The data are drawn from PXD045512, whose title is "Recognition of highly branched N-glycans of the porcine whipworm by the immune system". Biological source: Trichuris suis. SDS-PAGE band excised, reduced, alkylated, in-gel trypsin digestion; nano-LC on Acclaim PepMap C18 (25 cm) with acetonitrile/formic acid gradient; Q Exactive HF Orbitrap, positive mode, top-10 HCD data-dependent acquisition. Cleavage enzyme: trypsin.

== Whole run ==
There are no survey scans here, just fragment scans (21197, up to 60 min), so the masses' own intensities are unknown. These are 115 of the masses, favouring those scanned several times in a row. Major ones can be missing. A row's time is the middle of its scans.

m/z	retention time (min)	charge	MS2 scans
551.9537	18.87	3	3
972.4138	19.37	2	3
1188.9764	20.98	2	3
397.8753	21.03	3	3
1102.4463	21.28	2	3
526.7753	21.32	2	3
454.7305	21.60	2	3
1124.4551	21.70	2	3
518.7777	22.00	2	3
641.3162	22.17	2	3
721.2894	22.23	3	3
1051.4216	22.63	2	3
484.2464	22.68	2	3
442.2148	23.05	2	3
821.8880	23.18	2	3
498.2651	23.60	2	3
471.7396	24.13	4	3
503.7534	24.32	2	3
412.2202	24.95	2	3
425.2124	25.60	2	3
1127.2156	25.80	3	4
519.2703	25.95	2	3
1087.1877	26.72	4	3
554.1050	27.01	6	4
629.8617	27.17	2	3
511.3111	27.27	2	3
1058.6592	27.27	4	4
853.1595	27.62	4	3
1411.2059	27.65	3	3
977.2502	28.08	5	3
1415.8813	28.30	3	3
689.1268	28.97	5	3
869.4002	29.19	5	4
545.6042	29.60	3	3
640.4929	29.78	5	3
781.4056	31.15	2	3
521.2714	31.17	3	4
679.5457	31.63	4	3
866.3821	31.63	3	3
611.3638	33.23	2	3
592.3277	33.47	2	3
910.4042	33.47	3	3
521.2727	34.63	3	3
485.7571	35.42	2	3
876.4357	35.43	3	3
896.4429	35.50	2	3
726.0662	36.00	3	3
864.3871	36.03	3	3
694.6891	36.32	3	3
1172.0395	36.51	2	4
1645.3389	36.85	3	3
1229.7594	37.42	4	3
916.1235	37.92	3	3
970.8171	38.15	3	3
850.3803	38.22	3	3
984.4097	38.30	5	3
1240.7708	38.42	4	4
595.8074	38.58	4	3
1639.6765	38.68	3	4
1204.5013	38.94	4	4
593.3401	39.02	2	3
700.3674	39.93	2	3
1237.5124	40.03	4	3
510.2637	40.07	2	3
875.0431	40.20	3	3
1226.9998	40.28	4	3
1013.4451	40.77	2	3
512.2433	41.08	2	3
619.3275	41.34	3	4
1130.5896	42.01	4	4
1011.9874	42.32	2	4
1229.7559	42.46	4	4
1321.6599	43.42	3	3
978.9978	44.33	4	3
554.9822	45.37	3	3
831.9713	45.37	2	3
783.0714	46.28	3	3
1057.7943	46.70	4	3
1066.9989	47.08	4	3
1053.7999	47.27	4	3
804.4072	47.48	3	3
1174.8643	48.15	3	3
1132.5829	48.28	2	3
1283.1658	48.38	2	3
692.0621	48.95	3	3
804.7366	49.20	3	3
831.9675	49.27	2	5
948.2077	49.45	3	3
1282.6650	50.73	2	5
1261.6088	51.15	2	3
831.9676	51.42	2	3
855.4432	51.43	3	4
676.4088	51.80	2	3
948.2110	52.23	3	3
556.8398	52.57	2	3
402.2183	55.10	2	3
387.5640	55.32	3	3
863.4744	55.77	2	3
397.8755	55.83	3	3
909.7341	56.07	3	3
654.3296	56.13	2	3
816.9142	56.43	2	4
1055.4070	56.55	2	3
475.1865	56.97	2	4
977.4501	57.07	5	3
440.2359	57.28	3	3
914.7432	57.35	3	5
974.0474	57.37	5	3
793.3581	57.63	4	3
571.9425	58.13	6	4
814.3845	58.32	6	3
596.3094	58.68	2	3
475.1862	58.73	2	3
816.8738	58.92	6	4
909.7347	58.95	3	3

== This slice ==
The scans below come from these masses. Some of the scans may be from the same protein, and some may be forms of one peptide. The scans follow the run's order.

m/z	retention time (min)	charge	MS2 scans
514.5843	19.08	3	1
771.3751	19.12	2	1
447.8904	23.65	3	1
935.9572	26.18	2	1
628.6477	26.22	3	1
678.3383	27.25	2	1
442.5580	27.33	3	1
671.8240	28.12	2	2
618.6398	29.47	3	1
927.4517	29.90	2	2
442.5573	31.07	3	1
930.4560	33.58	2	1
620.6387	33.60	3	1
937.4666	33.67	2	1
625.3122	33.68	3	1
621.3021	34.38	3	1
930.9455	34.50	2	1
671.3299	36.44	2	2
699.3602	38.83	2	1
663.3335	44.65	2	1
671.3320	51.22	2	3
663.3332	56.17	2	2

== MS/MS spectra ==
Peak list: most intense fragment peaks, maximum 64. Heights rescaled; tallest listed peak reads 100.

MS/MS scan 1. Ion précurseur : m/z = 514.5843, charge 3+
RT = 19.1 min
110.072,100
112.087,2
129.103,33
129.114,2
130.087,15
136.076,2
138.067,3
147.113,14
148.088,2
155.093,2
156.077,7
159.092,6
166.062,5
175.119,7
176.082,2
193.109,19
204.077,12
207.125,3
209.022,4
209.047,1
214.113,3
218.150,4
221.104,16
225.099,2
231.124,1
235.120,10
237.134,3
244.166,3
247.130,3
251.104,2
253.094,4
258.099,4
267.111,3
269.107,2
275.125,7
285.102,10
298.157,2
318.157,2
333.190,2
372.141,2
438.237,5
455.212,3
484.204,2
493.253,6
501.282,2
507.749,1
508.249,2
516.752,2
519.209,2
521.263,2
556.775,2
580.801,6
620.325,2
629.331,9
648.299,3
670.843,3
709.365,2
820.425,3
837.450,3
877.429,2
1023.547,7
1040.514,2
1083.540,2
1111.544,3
Best hit: HM[+15.9949]PHWKRDGYAK 99%
Protein: Uncharacterized protein (M514_10152, A0A085N0C9)
Peak identities:
  147.113 y1 +K
  218.150 y2 +A
  438.237 y4 +GY
  709.365 y6 +RD
  837.450 y7 +K
  1023.547 y8 +W
  580.801 y9 2+ +H
  629.331 y10 2+ +P
  285.102 b2 +HM[+15.9949]
  519.209 b4 +PH
  129.103 y1-H2O
  130.087 y1-NH3
  820.425 y7-NH3
  620.325 y10-H2O 2+
  221.104 b2-CH4SO
  318.157 b3-CH4SO
  251.104 b4-H2O 2+
  1040.514 b8-CH4SO
  493.253 precursor-CH4SO 3+
  207.125 int PH-CO
  235.120 int PH
  110.072 Imm-H
  112.087 Imm-R-NH3
  129.114 Imm-R
  136.076 Imm-Y
  159.092 Imm-W

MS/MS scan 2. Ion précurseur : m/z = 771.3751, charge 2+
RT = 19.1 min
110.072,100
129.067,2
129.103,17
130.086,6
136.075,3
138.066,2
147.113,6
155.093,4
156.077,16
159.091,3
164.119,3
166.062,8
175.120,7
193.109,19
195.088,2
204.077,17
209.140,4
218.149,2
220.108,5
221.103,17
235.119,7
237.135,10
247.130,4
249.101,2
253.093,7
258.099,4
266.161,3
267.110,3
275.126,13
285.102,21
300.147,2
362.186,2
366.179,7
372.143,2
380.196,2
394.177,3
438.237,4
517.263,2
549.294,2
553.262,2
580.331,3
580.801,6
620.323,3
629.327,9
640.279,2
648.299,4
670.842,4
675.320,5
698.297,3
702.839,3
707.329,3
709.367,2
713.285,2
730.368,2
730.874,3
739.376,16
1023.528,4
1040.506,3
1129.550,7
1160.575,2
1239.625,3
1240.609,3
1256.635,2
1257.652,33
The same neutral mass as scan 1, in a different charge state and at about the same time. Shared peaks include scan 1's b2, y1, y2, y4, y6, y8, y9 2+ and y10 2+.
Best hit: HM[+15.9949]PHWKRDGYAK 99%
Protein: Uncharacterized protein (M514_10152, A0A085N0C9)
Peak identities:
  147.113 y1 +K
  218.149 y2 +A
  438.237 y4 +GY
  553.262 y5 +D
  709.367 y6 +R
  1023.528 y8 +WK
  1160.575 y9 +H
  580.801 y9 2+
  1257.652 y10 +P
  629.327 y10 2+
  702.839 y11 2+ +M[+15.9949]
  285.102 b2 +HM[+15.9949]
  129.103 y1-H2O
  130.086 y1-NH3
  1239.625 y10-H2O
  1240.609 y10-NH3
  620.323 y10-H2O 2+
  670.842 y11-CH4SO 2+
  221.103 b2-CH4SO
  739.376 precursor-CH4SO 2+
  235.119 int PH
  549.294 int PHWK
  110.072 Imm-H
  136.075 Imm-Y
  159.091 Imm-W

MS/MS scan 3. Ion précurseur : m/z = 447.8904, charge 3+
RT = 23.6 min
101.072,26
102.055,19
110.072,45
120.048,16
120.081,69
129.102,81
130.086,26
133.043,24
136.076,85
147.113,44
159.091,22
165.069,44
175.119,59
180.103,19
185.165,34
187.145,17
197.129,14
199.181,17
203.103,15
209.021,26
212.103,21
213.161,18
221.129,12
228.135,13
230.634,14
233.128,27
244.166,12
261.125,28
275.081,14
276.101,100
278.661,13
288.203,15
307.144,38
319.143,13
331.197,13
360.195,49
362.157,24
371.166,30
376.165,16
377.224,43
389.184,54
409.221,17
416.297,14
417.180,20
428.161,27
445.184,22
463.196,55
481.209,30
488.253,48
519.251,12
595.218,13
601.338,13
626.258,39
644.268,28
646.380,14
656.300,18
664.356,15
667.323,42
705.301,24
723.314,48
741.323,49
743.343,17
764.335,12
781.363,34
Best hit: VLM[+15.9949]QLPYSSC[+57.0215]K 99%
Protein: Uncharacterized protein (M514_10152, A0A085N0C9)
Peak identities:
  147.113 y1 +K
  307.144 y2 +C[+57.0215]
  481.209 y4 +SS
  644.268 y5 +Y
  741.323 y6 +P
  371.166 y6 2+
  213.161 b2 +VL
  360.195 b3 +M[+15.9949]
  488.253 b4 +Q
  601.338 b5 +L
  129.102 y1-H2O
  130.086 y1-NH3
  376.165 y3-H2O
  463.196 y4-H2O
  626.258 y5-H2O
  723.314 y6-H2O
  362.157 y6-H2O 2+
  185.165 a2
  389.184 int LM[+15.9949]Q
  595.218 int PYSSC[+57.0215]
  101.072 Imm-Q
  133.043 Imm-C(cam)
  136.076 Imm-Y

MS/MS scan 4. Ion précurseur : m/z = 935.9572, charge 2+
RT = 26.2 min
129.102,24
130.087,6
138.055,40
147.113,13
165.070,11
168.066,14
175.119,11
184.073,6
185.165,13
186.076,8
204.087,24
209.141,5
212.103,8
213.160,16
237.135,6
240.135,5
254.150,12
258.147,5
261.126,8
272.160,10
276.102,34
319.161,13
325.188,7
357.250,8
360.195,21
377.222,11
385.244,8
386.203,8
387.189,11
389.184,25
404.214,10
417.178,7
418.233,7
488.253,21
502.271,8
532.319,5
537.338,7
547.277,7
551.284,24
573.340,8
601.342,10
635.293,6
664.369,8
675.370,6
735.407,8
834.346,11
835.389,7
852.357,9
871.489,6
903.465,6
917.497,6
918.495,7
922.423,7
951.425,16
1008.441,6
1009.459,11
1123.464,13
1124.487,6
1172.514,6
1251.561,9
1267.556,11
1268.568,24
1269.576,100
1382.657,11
Best hit: VLM[+15.9949]QLPYSSC[+57.0215]KEVGDK with an M+1 precursor 99%
Protein: Uncharacterized protein (M514_10152, A0A085N0C9)
Peak identities:
  147.113 y1 +K
  319.161 y3 +GD
  418.233 y4 +V
  547.277 y5 +E
  675.370 y6 +K
  835.389 y7 +C[+57.0215]
  922.423 y8 +S
  1009.459 y9 +S
  1172.514 y10 +Y
  1269.576 y11 +P
  635.293 y11 2+
  1382.657 y12 +L
  213.160 b2 +VL
  360.195 b3 +M[+15.9949]
  488.253 b4 +Q
  601.342 b5 +L
  129.102 y1-H2O
  130.087 y1-NH3
  1251.561 y11-H2O
  537.338 b5-CH4SO
  185.165 a2
  573.340 a5
  389.184 int LM[+15.9949]Q
  502.271 int LM[+15.9949]QL

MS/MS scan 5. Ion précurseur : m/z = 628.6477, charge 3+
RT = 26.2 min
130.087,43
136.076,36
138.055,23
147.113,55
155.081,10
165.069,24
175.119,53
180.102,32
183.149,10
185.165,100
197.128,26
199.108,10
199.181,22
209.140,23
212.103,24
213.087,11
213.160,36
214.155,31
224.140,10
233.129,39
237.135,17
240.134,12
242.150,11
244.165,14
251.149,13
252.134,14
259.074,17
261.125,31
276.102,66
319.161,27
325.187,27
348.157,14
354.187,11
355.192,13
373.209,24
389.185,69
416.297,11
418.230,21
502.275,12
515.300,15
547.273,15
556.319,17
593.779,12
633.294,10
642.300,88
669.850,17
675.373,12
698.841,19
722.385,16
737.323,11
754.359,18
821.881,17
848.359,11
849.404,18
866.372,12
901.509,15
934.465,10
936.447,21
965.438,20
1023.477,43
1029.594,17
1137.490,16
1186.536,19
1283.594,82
Relative to scan 3, the neutral mass is about 542.27 Da heavier. Shared peaks include that scan's b2 and y1. Shifted by that mass, divided by the ion's charge: scan 3's y4 to 1023.477 (y9 here), y5 to 1186.536 (y10 here), y6 to 1283.594 (y11 here), y6 2+ to 642.300 (y11 2+ here).
Best hit: VLM[+15.9949]QLPYSSC[+71.0371]KEVGDK 75%
Protein: Uncharacterized protein (M514_10152, A0A085N0C9), if the peptide is right
Peak identities:
  147.113 y1 +K
  319.161 y3 +GD
  418.230 y4 +V
  547.273 y5 +E
  675.373 y6 +K
  936.447 y8 +SC[+71.0371]
  1023.477 y9 +S
  1186.536 y10 +Y
  593.779 y10 2+
  1283.594 y11 +P
  642.300 y11 2+
  698.841 y12 2+ +L
  213.160 b2 +VL
  130.087 y1-NH3
  633.294 y11-H2O 2+
  754.359 y13-NH3 2+
  185.165 a2
  214.155 int QL-CO
  242.150 int QL
  261.125 int LM[+15.9949]
  276.102 int M[+15.9949]Q
  348.157 int PYS
  389.185 int LM[+15.9949]Q
  136.076 Imm-Y

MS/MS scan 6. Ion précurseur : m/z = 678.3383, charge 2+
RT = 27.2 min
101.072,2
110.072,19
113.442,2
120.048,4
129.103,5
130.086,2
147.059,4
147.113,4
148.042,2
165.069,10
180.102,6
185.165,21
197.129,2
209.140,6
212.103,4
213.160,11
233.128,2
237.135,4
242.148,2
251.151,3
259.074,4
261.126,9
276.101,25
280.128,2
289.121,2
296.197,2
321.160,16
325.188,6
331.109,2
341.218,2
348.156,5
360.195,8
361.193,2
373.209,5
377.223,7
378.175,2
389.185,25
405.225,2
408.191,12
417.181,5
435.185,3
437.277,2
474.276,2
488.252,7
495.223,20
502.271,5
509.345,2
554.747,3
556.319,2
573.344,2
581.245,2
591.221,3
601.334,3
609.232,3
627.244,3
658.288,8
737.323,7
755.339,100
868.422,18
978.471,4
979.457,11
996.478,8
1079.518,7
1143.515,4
Against scan 3, this peptide measures about 14.01 Da heavier. The peaks in common include that scan's b2, b3, b4, b5 and y1. Moved by the same mass, divided by the ion's charge: that scan's y2 to 321.160, y4 to 495.223, y5 to 658.288, y6 to 755.339, y6 2+ to 378.175.
Best hit: VLM[+15.9949]QLPYSSC[+71.0371]K 90%
Protein: Uncharacterized protein (M514_10152, A0A085N0C9)
Peak identities:
  147.113 y1 +K
  321.160 y2 +C[+71.0371]
  408.191 y3 +S
  495.223 y4 +S
  658.288 y5 +Y
  755.339 y6 +P
  378.175 y6 2+
  868.422 y7 +L
  996.478 y8 +Q
  1143.515 y9 +M[+15.9949]
  213.160 b2 +VL
  360.195 b3 +M[+15.9949]
  488.252 b4 +Q
  601.334 b5 +L
  129.103 y1-H2O
  130.086 y1-NH3
  737.323 y6-H2O
  978.471 y8-H2O
  979.457 y8-NH3
  1079.518 y9-CH4SO
  296.197 b3-CH4SO
  185.165 a2
  573.344 a5
  242.148 int QL
  261.126 int LM[+15.9949]
  276.101 int M[+15.9949]Q
  348.156 int PYS
  389.185 int LM[+15.9949]Q
  435.185 int PYSS
  502.271 int LM[+15.9949]QL
  609.232 int PYSSC[+71.0371]
  101.072 Imm-Q

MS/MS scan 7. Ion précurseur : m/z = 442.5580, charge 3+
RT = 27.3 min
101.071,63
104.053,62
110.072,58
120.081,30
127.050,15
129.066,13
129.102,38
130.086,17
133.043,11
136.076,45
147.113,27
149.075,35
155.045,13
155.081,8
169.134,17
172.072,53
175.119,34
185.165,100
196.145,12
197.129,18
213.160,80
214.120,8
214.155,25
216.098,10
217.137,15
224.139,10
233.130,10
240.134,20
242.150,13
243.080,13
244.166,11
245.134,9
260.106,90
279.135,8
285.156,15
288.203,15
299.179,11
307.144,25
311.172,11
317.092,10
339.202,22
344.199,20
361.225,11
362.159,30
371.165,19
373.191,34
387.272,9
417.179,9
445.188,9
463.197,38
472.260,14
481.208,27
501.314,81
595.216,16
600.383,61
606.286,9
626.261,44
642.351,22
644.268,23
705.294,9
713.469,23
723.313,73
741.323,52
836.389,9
Relative to scan 3, this peptide measures about 16.00 Da lighter. Recurring here: scan 3's b2, y1, y2, y4, y5, y6 and y6 2+. Moved by the same mass: scan 3's b3 to 344.199, b4 to 472.260.
Best hit: VLMQLPYSSC[+57.0215]K 99%
Protein: Uncharacterized protein (M514_10152, A0A085N0C9)
Peak identities:
  147.113 y1 +K
  307.144 y2 +C[+57.0215]
  481.208 y4 +SS
  644.268 y5 +Y
  741.323 y6 +P
  371.165 y6 2+
  213.160 b2 +VL
  344.199 b3 +M
  472.260 b4 +Q
  129.102 y1-H2O
  130.086 y1-NH3
  463.197 y4-H2O
  626.261 y5-H2O
  723.313 y6-H2O
  362.159 y6-H2O 2+
  185.165 a2
  214.155 int QL-CO
  217.137 int LM-CO
  242.150 int QL
  245.134 int LM
  260.106 int MQ
  339.202 int QLP
  373.191 int LMQ
  595.216 int PYSSC[+57.0215]
  101.071 Imm-Q
  104.053 Imm-M
  133.043 Imm-C(cam)
  136.076 Imm-Y

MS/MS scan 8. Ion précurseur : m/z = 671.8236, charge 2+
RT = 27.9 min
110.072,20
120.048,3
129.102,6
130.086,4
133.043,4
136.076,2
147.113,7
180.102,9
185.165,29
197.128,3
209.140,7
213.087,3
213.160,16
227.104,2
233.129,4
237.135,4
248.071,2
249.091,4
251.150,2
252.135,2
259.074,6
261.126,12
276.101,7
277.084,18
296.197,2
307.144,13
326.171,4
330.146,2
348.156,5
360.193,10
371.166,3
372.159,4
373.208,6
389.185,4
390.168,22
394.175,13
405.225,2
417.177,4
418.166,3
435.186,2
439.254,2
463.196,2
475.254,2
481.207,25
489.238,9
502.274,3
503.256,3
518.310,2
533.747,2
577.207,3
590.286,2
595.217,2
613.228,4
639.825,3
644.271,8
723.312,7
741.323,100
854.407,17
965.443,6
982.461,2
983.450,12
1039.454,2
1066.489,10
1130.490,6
Against scan 3, the neutral mass is about 0.98 Da heavier. The peaks in common include that scan's b2, b3, y1, y2, y4, y5, y6 and y6 2+. Moved by the same mass: scan 3's b4 to 489.238.
Best hit: VLM[+15.9949]Q[+0.9840]LPYSSC[+57.0215]K 99%
Protein: Uncharacterized protein (M514_10152, A0A085N0C9)
Peak identities:
  147.113 y1 +K
  307.144 y2 +C[+57.0215]
  394.175 y3 +S
  481.207 y4 +S
  644.271 y5 +Y
  741.323 y6 +P
  371.166 y6 2+
  854.407 y7 +L
  983.450 y8 +Q[+0.9840]
  1130.490 y9 +M[+15.9949]
  213.160 b2 +VL
  360.193 b3 +M[+15.9949]
  489.238 b4 +Q[+0.9840]
  129.102 y1-H2O
  130.086 y1-NH3
  463.196 y4-H2O
  723.312 y6-H2O
  965.443 y8-H2O
  1066.489 y9-CH4SO
  296.197 b3-CH4SO
  185.165 a2
  639.825 precursor-CH4SO 2+
  248.071 int SC[+57.0215]
  249.091 int M[+15.9949]Q[+0.9840]-CO
  261.126 int LM[+15.9949]
  277.084 int M[+15.9949]Q[+0.9840]
  330.146 int PYS-H2O
  348.156 int PYS
  390.168 int LM[+15.9949]Q[+0.9840]
  435.186 int PYSS
  503.256 int LM[+15.9949]Q[+0.9840]L
  595.217 int PYSSC[+57.0215]
  133.043 Imm-C(cam)
  136.076 Imm-Y

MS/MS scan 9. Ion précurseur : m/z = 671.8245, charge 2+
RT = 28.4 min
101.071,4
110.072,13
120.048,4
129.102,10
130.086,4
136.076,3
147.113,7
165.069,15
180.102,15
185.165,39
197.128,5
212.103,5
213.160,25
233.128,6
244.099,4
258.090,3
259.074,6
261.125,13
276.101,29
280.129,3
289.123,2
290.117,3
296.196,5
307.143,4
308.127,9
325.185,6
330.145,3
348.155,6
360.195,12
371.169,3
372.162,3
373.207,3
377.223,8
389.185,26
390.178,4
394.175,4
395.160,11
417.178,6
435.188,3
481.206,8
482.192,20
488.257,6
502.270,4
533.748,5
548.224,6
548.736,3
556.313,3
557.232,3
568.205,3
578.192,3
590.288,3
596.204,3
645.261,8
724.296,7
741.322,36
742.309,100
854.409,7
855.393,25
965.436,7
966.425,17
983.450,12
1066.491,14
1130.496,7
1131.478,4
The same neutral mass and time as scan 8, whose y2, y3, y4, y6, y6 2+, y7, y8 and y9 recur. So this is probably the same peptide, although on its own this scan gives no match.
Best hit: unknown

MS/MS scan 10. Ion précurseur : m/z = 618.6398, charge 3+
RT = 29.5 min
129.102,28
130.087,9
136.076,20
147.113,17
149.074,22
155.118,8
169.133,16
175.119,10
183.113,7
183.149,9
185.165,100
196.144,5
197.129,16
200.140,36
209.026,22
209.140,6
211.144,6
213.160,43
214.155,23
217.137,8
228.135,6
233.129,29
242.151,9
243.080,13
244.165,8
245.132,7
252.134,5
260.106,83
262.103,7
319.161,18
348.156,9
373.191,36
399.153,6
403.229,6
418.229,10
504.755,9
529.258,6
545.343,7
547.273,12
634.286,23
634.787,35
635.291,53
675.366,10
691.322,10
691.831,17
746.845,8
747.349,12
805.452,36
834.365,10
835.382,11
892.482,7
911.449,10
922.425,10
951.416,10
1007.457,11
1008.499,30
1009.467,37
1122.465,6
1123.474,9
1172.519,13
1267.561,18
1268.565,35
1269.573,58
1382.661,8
Compared with scan 7, the neutral mass is about 528.25 Da heavier. Recurring here: scan 7's b2 and y1. Shifted by that mass, divided by the ion's charge: that scan's y2 to 835.382 (y7 here), y4 to 1009.467 (y9 here), y5 to 1172.519 (y10 here), y6 to 1269.573 (y11 here), y6 2+ to 635.291 (y11 2+ here).
Best hit: VLMQLPYSSC[+57.0215]KEVGDK 99%
Protein: Uncharacterized protein (M514_10152, A0A085N0C9)
Peak identities:
  147.113 y1 +K
  319.161 y3 +GD
  418.229 y4 +V
  547.273 y5 +E
  675.366 y6 +K
  835.382 y7 +C[+57.0215]
  922.425 y8 +S
  1009.467 y9 +S
  1172.519 y10 +Y
  1269.573 y11 +P
  635.291 y11 2+
  1382.661 y12 +L
  691.831 y12 2+
  213.160 b2 +VL
  129.102 y1-H2O
  130.087 y1-NH3
  529.258 y5-H2O
  746.845 y13-H2O 2+
  747.349 y13-NH3 2+
  185.165 a2
  348.156 int PYS
  373.191 int LMQ
  136.076 Imm-Y

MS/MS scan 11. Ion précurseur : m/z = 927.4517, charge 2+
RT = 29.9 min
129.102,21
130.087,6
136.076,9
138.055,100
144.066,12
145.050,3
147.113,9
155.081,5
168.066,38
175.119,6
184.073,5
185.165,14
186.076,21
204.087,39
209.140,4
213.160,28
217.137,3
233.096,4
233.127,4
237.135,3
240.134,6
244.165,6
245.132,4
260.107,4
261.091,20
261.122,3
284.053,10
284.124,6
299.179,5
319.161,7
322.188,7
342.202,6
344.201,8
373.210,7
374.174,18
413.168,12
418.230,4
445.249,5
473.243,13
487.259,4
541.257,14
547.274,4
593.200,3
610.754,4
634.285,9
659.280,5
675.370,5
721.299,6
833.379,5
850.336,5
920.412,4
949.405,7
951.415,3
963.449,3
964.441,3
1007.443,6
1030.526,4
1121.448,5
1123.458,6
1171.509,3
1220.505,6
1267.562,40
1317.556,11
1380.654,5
Same neutral mass as scan 10, at another charge and at about the same time. Shared peaks include that scan's b2, y1, y3, y4, y5 and y6.
Best hit: VLMQLPYSSC[+57.0215]KEVGDK 90%
Protein: Uncharacterized protein (M514_10152, A0A085N0C9)
Peak identities:
  147.113 y1 +K
  319.161 y3 +GD
  418.230 y4 +V
  547.274 y5 +E
  675.370 y6 +K
  213.160 b2 +VL
  344.201 b3 +M
  129.102 y1-H2O
  130.087 y1-NH3
  185.165 a2
  136.076 Imm-Y

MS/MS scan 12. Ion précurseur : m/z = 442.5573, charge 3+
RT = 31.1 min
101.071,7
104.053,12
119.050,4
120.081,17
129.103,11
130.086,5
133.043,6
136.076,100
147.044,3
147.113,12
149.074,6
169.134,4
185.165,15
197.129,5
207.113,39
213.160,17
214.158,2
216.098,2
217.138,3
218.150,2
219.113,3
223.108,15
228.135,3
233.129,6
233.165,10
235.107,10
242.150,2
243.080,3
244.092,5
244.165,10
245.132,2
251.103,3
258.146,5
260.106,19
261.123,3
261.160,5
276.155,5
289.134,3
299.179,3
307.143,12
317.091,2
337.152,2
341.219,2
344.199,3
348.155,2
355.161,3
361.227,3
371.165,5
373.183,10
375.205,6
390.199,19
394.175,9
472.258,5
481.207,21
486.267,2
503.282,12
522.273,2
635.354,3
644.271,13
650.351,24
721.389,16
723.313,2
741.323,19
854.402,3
Same precursor as scan 7, but 4 min later. Recurring here: that scan's b3, b4, y1, y2, y4, y5, y6 and y6 2+.
Best hit: VLMQLPYSSC[+57.0215]K 99%
Protein: Uncharacterized protein (M514_10152, A0A085N0C9)
Peak identities:
  147.113 y1 +K
  307.143 y2 +C[+57.0215]
  394.175 y3 +S
  481.207 y4 +S
  644.271 y5 +Y
  741.323 y6 +P
  371.165 y6 2+
  854.402 y7 +L
  213.160 b2 +VL
  344.199 b3 +M
  472.258 b4 +Q
  129.103 y1-H2O
  130.086 y1-NH3
  289.134 y2-H2O
  723.313 y6-H2O
  185.165 a2
  217.138 int LM-CO
  223.108 int YS-CO
  233.129 int PY-CO
  242.150 int QL
  245.132 int LM
  251.103 int YS
  260.106 int MQ
  261.123 int PY
  348.155 int PYS
  101.071 Imm-Q
  104.053 Imm-M
  133.043 Imm-C(cam)
  136.076 Imm-Y

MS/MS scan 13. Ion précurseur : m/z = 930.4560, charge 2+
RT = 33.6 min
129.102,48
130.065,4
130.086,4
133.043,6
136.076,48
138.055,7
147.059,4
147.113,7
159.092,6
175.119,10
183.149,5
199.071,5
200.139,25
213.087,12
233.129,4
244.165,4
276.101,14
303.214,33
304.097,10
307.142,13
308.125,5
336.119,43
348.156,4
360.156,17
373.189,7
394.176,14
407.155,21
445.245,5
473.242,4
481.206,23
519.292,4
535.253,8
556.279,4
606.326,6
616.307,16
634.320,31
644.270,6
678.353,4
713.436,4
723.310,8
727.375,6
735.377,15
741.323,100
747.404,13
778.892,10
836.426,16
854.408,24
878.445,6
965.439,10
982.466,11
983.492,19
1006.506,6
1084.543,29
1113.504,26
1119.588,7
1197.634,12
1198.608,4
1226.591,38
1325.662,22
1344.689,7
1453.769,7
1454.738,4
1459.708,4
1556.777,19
Compared with scan 7, the neutral mass is about 534.25 Da heavier. The peaks in common include that scan's y1, y2, y4, y5 and y6. Shifted by that mass: that scan's b2 to 747.404 (b7 here), b3 to 878.445 (b8 here), b4 to 1006.506 (b9 here).
Best hit: DGYAKVLMQLPYSSC[+57.0215]K 99%
Protein: Uncharacterized protein (M514_10152, A0A085N0C9)
Peak identities:
  147.113 y1 +K
  307.142 y2 +C[+57.0215]
  394.176 y3 +S
  481.206 y4 +S
  644.270 y5 +Y
  741.323 y6 +P
  854.408 y7 +L
  982.466 y8 +Q
  1113.504 y9 +M
  1226.591 y10 +L
  1325.662 y11 +V
  727.375 y12 2+ +K
  336.119 b3 +DGY
  407.155 b4 +A
  535.253 b5 +K
  634.320 b6 +V
  747.404 b7 +L
  878.445 b8 +M
  1006.506 b9 +Q
  1119.588 b10 +L
  129.102 y1-H2O
  130.086 y1-NH3
  723.310 y6-H2O
  965.439 y8-NH3
  616.307 b6-H2O
  308.125 a3
  606.326 a6
  200.139 int AK
  348.156 int PYS
  373.189 int LMQ
  133.043 Imm-C(cam)
  136.076 Imm-Y

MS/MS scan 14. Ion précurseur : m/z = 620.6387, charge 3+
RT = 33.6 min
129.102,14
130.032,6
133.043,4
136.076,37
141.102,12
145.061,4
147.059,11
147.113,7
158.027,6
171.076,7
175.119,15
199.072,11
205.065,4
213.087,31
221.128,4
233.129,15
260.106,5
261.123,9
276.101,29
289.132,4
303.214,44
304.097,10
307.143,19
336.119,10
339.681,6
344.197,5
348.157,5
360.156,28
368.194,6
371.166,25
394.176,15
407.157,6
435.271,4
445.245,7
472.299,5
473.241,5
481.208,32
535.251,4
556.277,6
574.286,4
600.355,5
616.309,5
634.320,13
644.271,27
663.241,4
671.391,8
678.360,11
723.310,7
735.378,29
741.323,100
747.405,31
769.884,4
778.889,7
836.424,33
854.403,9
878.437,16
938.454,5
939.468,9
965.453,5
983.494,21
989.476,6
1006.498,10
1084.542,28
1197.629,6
The same neutral mass as scan 13, in a different charge state and at about the same time. Recurring here: that scan's b9, y1, y2, y3, y4, y5, y6 and y7.
Best hit: DGYAKVLMQLPYSSC[+57.0215]K 99%
Protein: Uncharacterized protein (M514_10152, A0A085N0C9)
Peak identities:
  147.113 y1 +K
  307.143 y2 +C[+57.0215]
  394.176 y3 +S
  481.208 y4 +S
  644.271 y5 +Y
  741.323 y6 +P
  371.166 y6 2+
  854.403 y7 +L
  336.119 b3 +DGY
  407.157 b4 +A
  535.251 b5 +K
  634.320 b6 +V
  747.405 b7 +L
  878.437 b8 +M
  1006.498 b9 +Q
  129.102 y1-H2O
  289.132 y2-H2O
  723.310 y6-H2O
  616.309 b6-H2O
  989.476 b9-NH3
  145.061 a2
  233.129 int PY-CO
  260.106 int MQ
  261.123 int PY
  344.197 int VLM
  348.157 int PYS
  133.043 Imm-C(cam)
  136.076 Imm-Y

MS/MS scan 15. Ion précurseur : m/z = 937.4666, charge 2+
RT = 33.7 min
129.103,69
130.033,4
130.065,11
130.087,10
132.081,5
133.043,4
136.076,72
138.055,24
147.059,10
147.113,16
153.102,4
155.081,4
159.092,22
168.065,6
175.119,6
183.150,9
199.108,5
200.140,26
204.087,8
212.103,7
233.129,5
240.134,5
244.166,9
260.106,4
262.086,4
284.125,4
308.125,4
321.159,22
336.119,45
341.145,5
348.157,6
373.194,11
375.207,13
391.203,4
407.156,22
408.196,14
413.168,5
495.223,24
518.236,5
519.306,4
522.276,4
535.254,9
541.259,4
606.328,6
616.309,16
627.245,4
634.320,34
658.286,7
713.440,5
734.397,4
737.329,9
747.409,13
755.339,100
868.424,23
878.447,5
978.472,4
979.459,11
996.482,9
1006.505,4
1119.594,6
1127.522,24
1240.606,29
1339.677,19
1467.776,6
Relative to scan 13, the neutral mass is about 14.02 Da heavier. Recurring here: that scan's b4, b5, b6, b7, b8, b9, b10 and y1. Shifted by that mass: that scan's y2 to 321.159, y3 to 408.196, y4 to 495.223, y5 to 658.286, y6 to 755.339.
Best hit: DGYAKVLMQLPYSSC[+71.0371]K 90%
Protein: Uncharacterized protein (M514_10152, A0A085N0C9)
Peak identities:
  147.113 y1 +K
  321.159 y2 +C[+71.0371]
  408.196 y3 +S
  495.223 y4 +S
  658.286 y5 +Y
  755.339 y6 +P
  868.424 y7 +L
  996.482 y8 +Q
  1127.522 y9 +M
  1240.606 y10 +L
  1339.677 y11 +V
  1467.776 y12 +K
  336.119 b3 +DGY
  407.156 b4 +A
  535.254 b5 +K
  634.320 b6 +V
  747.409 b7 +L
  878.447 b8 +M
  1006.505 b9 +Q
  1119.594 b10 +L
  129.103 y1-H2O
  130.087 y1-NH3
  737.329 y6-H2O
  978.472 y8-H2O
  979.459 y8-NH3
  616.309 b6-H2O
  308.125 a3
  606.328 a6
  200.140 int AK
  260.106 int MQ
  262.086 int SC[+71.0371]
  348.157 int PYS
  373.194 int LMQ
  136.076 Imm-Y

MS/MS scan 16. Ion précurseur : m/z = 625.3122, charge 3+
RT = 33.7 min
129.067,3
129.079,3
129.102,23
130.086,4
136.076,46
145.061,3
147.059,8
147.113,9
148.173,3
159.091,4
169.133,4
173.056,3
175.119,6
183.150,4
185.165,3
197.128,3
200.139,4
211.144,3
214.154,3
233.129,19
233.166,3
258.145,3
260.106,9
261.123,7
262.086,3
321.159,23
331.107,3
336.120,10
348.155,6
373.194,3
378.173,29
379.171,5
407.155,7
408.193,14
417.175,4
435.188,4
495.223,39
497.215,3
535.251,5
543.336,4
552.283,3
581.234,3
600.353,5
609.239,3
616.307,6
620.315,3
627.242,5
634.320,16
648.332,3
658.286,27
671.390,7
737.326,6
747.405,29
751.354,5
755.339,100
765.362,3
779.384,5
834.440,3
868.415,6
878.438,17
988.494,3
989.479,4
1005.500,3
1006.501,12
The same neutral mass as scan 15, at another charge and at about the same time. The peaks in common include that scan's b9, y1, y2, y3, y4, y5, y6 and y7.
Best hit: DGYAKVLMQLPYSSC[+71.0371]K 90%
Protein: Uncharacterized protein (M514_10152, A0A085N0C9)
Peak identities:
  147.113 y1 +K
  321.159 y2 +C[+71.0371]
  408.193 y3 +S
  495.223 y4 +S
  658.286 y5 +Y
  755.339 y6 +P
  378.173 y6 2+
  868.415 y7 +L
  173.056 b2 +DG
  336.120 b3 +Y
  407.155 b4 +A
  535.251 b5 +K
  634.320 b6 +V
  747.405 b7 +L
  878.438 b8 +M
  1006.501 b9 +Q
  129.102 y1-H2O
  130.086 y1-NH3
  737.326 y6-H2O
  616.307 b6-H2O
  988.494 b9-H2O
  989.479 b9-NH3
  145.061 a2
  183.150 int LP-CO
  200.139 int AK
  211.144 int LP
  233.129 int PY-CO
  260.106 int MQ
  261.123 int PY
  262.086 int SC[+71.0371]
  348.155 int PYS
  373.194 int LMQ
  435.188 int PYSS
  136.076 Imm-Y

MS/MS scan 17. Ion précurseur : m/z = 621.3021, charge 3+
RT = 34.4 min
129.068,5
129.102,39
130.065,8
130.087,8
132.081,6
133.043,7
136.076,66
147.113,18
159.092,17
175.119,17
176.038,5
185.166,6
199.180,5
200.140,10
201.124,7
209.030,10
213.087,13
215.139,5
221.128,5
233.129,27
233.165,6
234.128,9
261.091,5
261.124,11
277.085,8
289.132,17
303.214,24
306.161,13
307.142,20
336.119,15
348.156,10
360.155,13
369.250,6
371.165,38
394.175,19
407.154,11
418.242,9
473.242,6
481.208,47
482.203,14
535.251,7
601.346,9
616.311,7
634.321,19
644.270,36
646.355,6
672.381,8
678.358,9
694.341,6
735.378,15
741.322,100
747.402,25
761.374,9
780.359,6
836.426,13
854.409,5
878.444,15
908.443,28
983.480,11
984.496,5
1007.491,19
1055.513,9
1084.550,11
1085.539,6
Best hit: DGYAKVLMQ[+0.9840]LPYSSC[+57.0215]K with an M+1 precursor 85%
Protein: Uncharacterized protein (M514_10152, A0A085N0C9)
Peak identities:
  147.113 y1 +K
  307.142 y2 +C[+57.0215]
  394.175 y3 +S
  481.208 y4 +S
  644.270 y5 +Y
  741.322 y6 +P
  371.165 y6 2+
  854.409 y7 +L
  336.119 b3 +DGY
  407.154 b4 +A
  535.251 b5 +K
  634.321 b6 +V
  747.402 b7 +L
  878.444 b8 +M
  1007.491 b9 +Q[+0.9840]
  129.102 y1-H2O
  130.087 y1-NH3
  289.132 y2-H2O
  616.311 b6-H2O
  200.140 int AK
  233.129 int PY-CO
  261.091 int MQ[+0.9840]
  261.124 int PY
  348.156 int PYS
  473.242 int VLMQ[+0.9840]
  133.043 Imm-C(cam)
  136.076 Imm-Y

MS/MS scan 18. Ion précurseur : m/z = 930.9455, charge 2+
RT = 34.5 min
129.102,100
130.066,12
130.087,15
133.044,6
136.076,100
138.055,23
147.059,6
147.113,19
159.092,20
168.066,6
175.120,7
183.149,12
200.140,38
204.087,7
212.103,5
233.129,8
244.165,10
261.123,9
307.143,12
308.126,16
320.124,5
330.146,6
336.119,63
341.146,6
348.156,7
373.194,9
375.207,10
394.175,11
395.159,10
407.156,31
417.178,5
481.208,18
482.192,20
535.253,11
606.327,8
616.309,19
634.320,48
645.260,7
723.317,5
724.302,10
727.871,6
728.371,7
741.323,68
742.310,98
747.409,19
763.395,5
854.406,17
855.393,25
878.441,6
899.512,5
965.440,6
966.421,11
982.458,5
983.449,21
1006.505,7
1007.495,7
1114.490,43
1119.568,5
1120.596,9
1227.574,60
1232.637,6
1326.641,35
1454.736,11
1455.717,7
Best hit: DGYAKVLMQ[+0.9840]LPYSSC[+57.0215]K 25%
Protein: Uncharacterized protein (M514_10152, A0A085N0C9), if the peptide is right
Peak identities:
  147.113 y1 +K
  307.143 y2 +C[+57.0215]
  394.175 y3 +S
  481.208 y4 +S
  741.323 y6 +PY
  854.406 y7 +L
  983.449 y8 +Q[+0.9840]
  1114.490 y9 +M
  1227.574 y10 +L
  1326.641 y11 +V
  1454.736 y12 +K
  727.871 y12 2+
  763.395 y13 2+ +A
  336.119 b3 +DGY
  407.156 b4 +A
  535.253 b5 +K
  634.320 b6 +V
  747.409 b7 +L
  878.441 b8 +M
  129.102 y1-H2O
  130.087 y1-NH3
  723.317 y6-H2O
  724.302 y6-NH3
  965.440 y8-H2O
  966.421 y8-NH3
  616.309 b6-H2O
  308.126 a3
  606.327 a6
  200.140 int AK
  233.129 int PY-CO
  261.123 int PY
  330.146 int PYS-H2O
  348.156 int PYS
  133.044 Imm-C(cam)
  136.076 Imm-Y
  728.371 y12 2+ M+1

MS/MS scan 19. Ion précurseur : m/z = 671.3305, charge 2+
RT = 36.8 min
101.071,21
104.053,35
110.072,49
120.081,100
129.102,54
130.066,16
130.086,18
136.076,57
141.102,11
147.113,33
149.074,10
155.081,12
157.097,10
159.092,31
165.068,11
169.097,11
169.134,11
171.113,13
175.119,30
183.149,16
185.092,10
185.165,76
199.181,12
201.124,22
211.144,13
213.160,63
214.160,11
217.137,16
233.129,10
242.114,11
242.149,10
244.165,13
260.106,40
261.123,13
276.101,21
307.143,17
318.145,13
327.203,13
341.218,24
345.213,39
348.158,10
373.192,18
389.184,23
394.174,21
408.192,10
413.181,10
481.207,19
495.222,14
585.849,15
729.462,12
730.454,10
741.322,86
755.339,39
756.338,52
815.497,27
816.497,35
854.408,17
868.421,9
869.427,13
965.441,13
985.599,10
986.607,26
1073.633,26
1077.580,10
The same neutral mass as scan 3, at another charge, but 13 min later. The peaks in common include that scan's b2, y1, y2, y4 and y6.
Best hit: VLM[+15.9949]QLPYSSC[+57.0215]K 99%
Protein: Uncharacterized protein (M514_10152, A0A085N0C9)
Peak identities:
  147.113 y1 +K
  307.143 y2 +C[+57.0215]
  394.174 y3 +S
  481.207 y4 +S
  741.322 y6 +PY
  854.408 y7 +L
  213.160 b2 +VL
  129.102 y1-H2O
  130.086 y1-NH3
  965.441 y8-NH3
  185.165 a2
  348.158 int PYS
  389.184 int LM[+15.9949]Q
  101.071 Imm-Q
  104.053 Imm-M
  136.076 Imm-Y

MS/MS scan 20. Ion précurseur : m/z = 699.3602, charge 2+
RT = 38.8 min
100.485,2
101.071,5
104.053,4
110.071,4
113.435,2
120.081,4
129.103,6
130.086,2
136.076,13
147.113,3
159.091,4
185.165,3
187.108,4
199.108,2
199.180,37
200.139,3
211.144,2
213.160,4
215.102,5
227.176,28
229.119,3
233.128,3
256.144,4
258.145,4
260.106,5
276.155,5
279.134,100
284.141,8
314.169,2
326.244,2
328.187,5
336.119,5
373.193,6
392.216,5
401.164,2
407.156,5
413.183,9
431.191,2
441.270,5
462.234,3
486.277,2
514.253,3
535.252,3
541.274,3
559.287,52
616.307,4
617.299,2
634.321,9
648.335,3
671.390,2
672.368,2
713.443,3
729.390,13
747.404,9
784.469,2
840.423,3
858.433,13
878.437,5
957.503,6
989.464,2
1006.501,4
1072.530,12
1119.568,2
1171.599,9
Compared with scan 14, the neutral mass is about 462.19 Da lighter. Shared peaks include that scan's b3, b4, b5, b6, b7, b8 and b9. Moved by the same mass: that scan's y6 to 279.134 (y2 here), y7 to 392.216 (y3 here).
Best hit: DGYAKVLMQLPY 99%
Protein: Uncharacterized protein (M514_10152, A0A085N0C9)
Peak identities:
  279.134 y2 +PY
  392.216 y3 +L
  336.119 b3 +DGY
  407.156 b4 +A
  535.252 b5 +K
  634.321 b6 +V
  747.404 b7 +L
  878.437 b8 +M
  1006.501 b9 +Q
  616.307 b6-H2O
  617.299 b6-NH3
  729.390 b7-H2O
  373.193 int LMQ
  486.277 int LMQL
  101.071 Imm-Q
  104.053 Imm-M
  136.076 Imm-Y

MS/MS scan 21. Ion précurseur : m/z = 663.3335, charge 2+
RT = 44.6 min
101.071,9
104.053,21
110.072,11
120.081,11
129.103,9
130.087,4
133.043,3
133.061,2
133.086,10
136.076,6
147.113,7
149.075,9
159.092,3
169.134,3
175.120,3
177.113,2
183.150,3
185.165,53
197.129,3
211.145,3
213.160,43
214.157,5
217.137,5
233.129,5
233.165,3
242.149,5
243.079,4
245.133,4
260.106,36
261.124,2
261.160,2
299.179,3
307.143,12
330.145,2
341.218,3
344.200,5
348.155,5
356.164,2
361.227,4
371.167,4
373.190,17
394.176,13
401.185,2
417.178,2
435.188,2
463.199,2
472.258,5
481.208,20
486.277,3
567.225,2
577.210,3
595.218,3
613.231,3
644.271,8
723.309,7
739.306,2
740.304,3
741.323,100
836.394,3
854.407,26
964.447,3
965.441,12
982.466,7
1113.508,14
The same neutral mass as scan 7, at another charge, but 17 min later. The peaks in common include that scan's b3, b4, y1, y2, y4, y5, y6 and y6 2+.
Best hit: VLMQLPYSSC[+57.0215]K 99%
Protein: Uncharacterized protein (M514_10152, A0A085N0C9)
Peak identities:
  147.113 y1 +K
  307.143 y2 +C[+57.0215]
  394.176 y3 +S
  481.208 y4 +S
  644.271 y5 +Y
  741.323 y6 +P
  371.167 y6 2+
  854.407 y7 +L
  982.466 y8 +Q
  1113.508 y9 +M
  213.160 b2 +VL
  344.200 b3 +M
  472.258 b4 +Q
  129.103 y1-H2O
  130.087 y1-NH3
  463.199 y4-H2O
  723.309 y6-H2O
  836.394 y7-H2O
  964.447 y8-H2O
  965.441 y8-NH3
  185.165 a2
  183.150 int LP-CO
  211.145 int LP
  214.157 int QL-CO
  217.137 int LM-CO
  233.129 int PY-CO
  242.149 int QL
  245.133 int LM
  260.106 int MQ
  261.124 int PY
  330.145 int PYS-H2O
  348.155 int PYS
  373.190 int LMQ
  435.188 int PYSS
  486.277 int LMQL
  595.218 int PYSSC[+57.0215]
  101.071 Imm-Q
  104.053 Imm-M
  133.043 Imm-C(cam)
  136.076 Imm-Y

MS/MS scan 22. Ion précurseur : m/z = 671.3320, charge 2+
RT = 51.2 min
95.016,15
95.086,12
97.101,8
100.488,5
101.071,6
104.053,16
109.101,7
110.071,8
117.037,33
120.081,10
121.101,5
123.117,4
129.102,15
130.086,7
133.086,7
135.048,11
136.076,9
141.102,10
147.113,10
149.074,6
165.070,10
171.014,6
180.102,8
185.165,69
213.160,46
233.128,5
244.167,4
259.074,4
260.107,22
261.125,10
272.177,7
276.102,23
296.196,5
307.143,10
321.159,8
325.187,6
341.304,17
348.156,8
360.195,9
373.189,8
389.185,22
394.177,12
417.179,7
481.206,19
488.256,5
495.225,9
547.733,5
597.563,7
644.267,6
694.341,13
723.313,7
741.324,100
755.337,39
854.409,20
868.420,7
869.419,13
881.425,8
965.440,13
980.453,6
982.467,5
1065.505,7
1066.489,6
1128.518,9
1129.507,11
Same neutral mass as scan 3, at another charge, but 28 min later. The peaks in common include scan 3's b2, b3, b4, y1, y2, y4, y5 and y6.
Best hit: VLM[+15.9949]QLPYSSC[+57.0215]K 99%
Protein: Uncharacterized protein (M514_10152, A0A085N0C9)
Peak identities:
  147.113 y1 +K
  307.143 y2 +C[+57.0215]
  394.177 y3 +S
  481.206 y4 +S
  644.267 y5 +Y
  741.324 y6 +P
  854.409 y7 +L
  982.467 y8 +Q
  1129.507 y9 +M[+15.9949]
  213.160 b2 +VL
  360.195 b3 +M[+15.9949]
  488.256 b4 +Q
  129.102 y1-H2O
  130.086 y1-NH3
  723.313 y6-H2O
  965.440 y8-NH3
  1065.505 y9-CH4SO
  296.196 b3-CH4SO
  185.165 a2
  261.125 int LM[+15.9949]
  276.102 int M[+15.9949]Q
  348.156 int PYS
  389.185 int LM[+15.9949]Q
  101.071 Imm-Q
  104.053 Imm-M
  136.076 Imm-Y

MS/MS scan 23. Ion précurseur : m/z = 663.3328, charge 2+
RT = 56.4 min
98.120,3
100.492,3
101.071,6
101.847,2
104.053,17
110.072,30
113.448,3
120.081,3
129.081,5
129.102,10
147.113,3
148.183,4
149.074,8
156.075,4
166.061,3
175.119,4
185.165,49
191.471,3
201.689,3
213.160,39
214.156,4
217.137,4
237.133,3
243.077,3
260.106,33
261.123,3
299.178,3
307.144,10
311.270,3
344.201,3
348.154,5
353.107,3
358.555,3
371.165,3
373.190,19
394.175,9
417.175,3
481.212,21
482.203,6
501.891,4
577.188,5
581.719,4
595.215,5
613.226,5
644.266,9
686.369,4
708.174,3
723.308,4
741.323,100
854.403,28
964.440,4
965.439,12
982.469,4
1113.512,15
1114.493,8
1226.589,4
Same neutral mass as scan 12, at another charge, but 25 min later. Shared peaks include scan 12's y1, y2, y3, y4, y5, y6, y6 2+ and y7.
Best hit: VLMQLPYSSC[+57.0215]K 99%
Protein: Uncharacterized protein (M514_10152, A0A085N0C9)
Peak identities:
  147.113 y1 +K
  307.144 y2 +C[+57.0215]
  394.175 y3 +S
  481.212 y4 +S
  644.266 y5 +Y
  741.323 y6 +P
  371.165 y6 2+
  854.403 y7 +L
  982.469 y8 +Q
  1113.512 y9 +M
  1226.589 y10 +L
  213.160 b2 +VL
  344.201 b3 +M
  129.102 y1-H2O
  723.308 y6-H2O
  965.439 y8-NH3
  185.165 a2
  260.106 int MQ
  261.123 int PY
  348.154 int PYS
  373.190 int LMQ
  595.215 int PYSSC[+57.0215]
  101.071 Imm-Q
  104.053 Imm-M

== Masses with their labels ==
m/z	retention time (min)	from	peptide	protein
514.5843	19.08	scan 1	HM[+15.9949]PHWKRDGYAK	Uncharacterized protein (A0A085N0C9)
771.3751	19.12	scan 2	HM[+15.9949]PHWKRDGYAK	Uncharacterized protein (A0A085N0C9)
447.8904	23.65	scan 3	VLM[+15.9949]QLPYSSC[+57.0215]K	Uncharacterized protein (A0A085N0C9)
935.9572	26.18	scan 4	VLM[+15.9949]QLPYSSC[+57.0215]KEVGDK with an M+1 precursor	Uncharacterized protein (A0A085N0C9)
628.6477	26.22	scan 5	VLM[+15.9949]QLPYSSC[+71.0371]KEVGDK (uncertain)	Uncharacterized protein (A0A085N0C9), if the peptide is right
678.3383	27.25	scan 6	VLM[+15.9949]QLPYSSC[+71.0371]K	Uncharacterized protein (A0A085N0C9)
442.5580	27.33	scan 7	VLMQLPYSSC[+57.0215]K	Uncharacterized protein (A0A085N0C9)
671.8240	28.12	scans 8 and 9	VLM[+15.9949]Q[+0.9840]LPYSSC[+57.0215]K	Uncharacterized protein (A0A085N0C9)
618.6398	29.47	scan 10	VLMQLPYSSC[+57.0215]KEVGDK	Uncharacterized protein (A0A085N0C9)
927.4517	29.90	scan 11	VLMQLPYSSC[+57.0215]KEVGDK	Uncharacterized protein (A0A085N0C9)
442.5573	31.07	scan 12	VLMQLPYSSC[+57.0215]K	Uncharacterized protein (A0A085N0C9)
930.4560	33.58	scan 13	DGYAKVLMQLPYSSC[+57.0215]K	Uncharacterized protein (A0A085N0C9)
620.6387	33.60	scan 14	DGYAKVLMQLPYSSC[+57.0215]K	Uncharacterized protein (A0A085N0C9)
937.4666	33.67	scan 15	DGYAKVLMQLPYSSC[+71.0371]K	Uncharacterized protein (A0A085N0C9)
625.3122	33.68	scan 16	DGYAKVLMQLPYSSC[+71.0371]K	Uncharacterized protein (A0A085N0C9)
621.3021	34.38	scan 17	DGYAKVLMQ[+0.9840]LPYSSC[+57.0215]K with an M+1 precursor	Uncharacterized protein (A0A085N0C9)
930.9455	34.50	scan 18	DGYAKVLMQ[+0.9840]LPYSSC[+57.0215]K (only a guess)	Uncharacterized protein (A0A085N0C9), if the peptide is right
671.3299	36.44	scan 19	VLM[+15.9949]QLPYSSC[+57.0215]K	Uncharacterized protein (A0A085N0C9)
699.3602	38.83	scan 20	DGYAKVLMQLPY	Uncharacterized protein (A0A085N0C9)
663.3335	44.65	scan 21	VLMQLPYSSC[+57.0215]K	Uncharacterized protein (A0A085N0C9)
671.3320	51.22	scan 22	VLM[+15.9949]QLPYSSC[+57.0215]K	Uncharacterized protein (A0A085N0C9)
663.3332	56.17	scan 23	VLMQLPYSSC[+57.0215]K	Uncharacterized protein (A0A085N0C9)

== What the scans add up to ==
- Scans 1, 2, 3, 4, 6, 7, 8, 10, 11, 12, 13, 14, 15, 16, 17, 19, 20, 21, 22 and 23: 5 peptides of Uncharacterized protein (M514_10152, A0A085N0C9). These scans cover residues 317-344 of its 408 residues. Scans 5 and 18 may belong here too.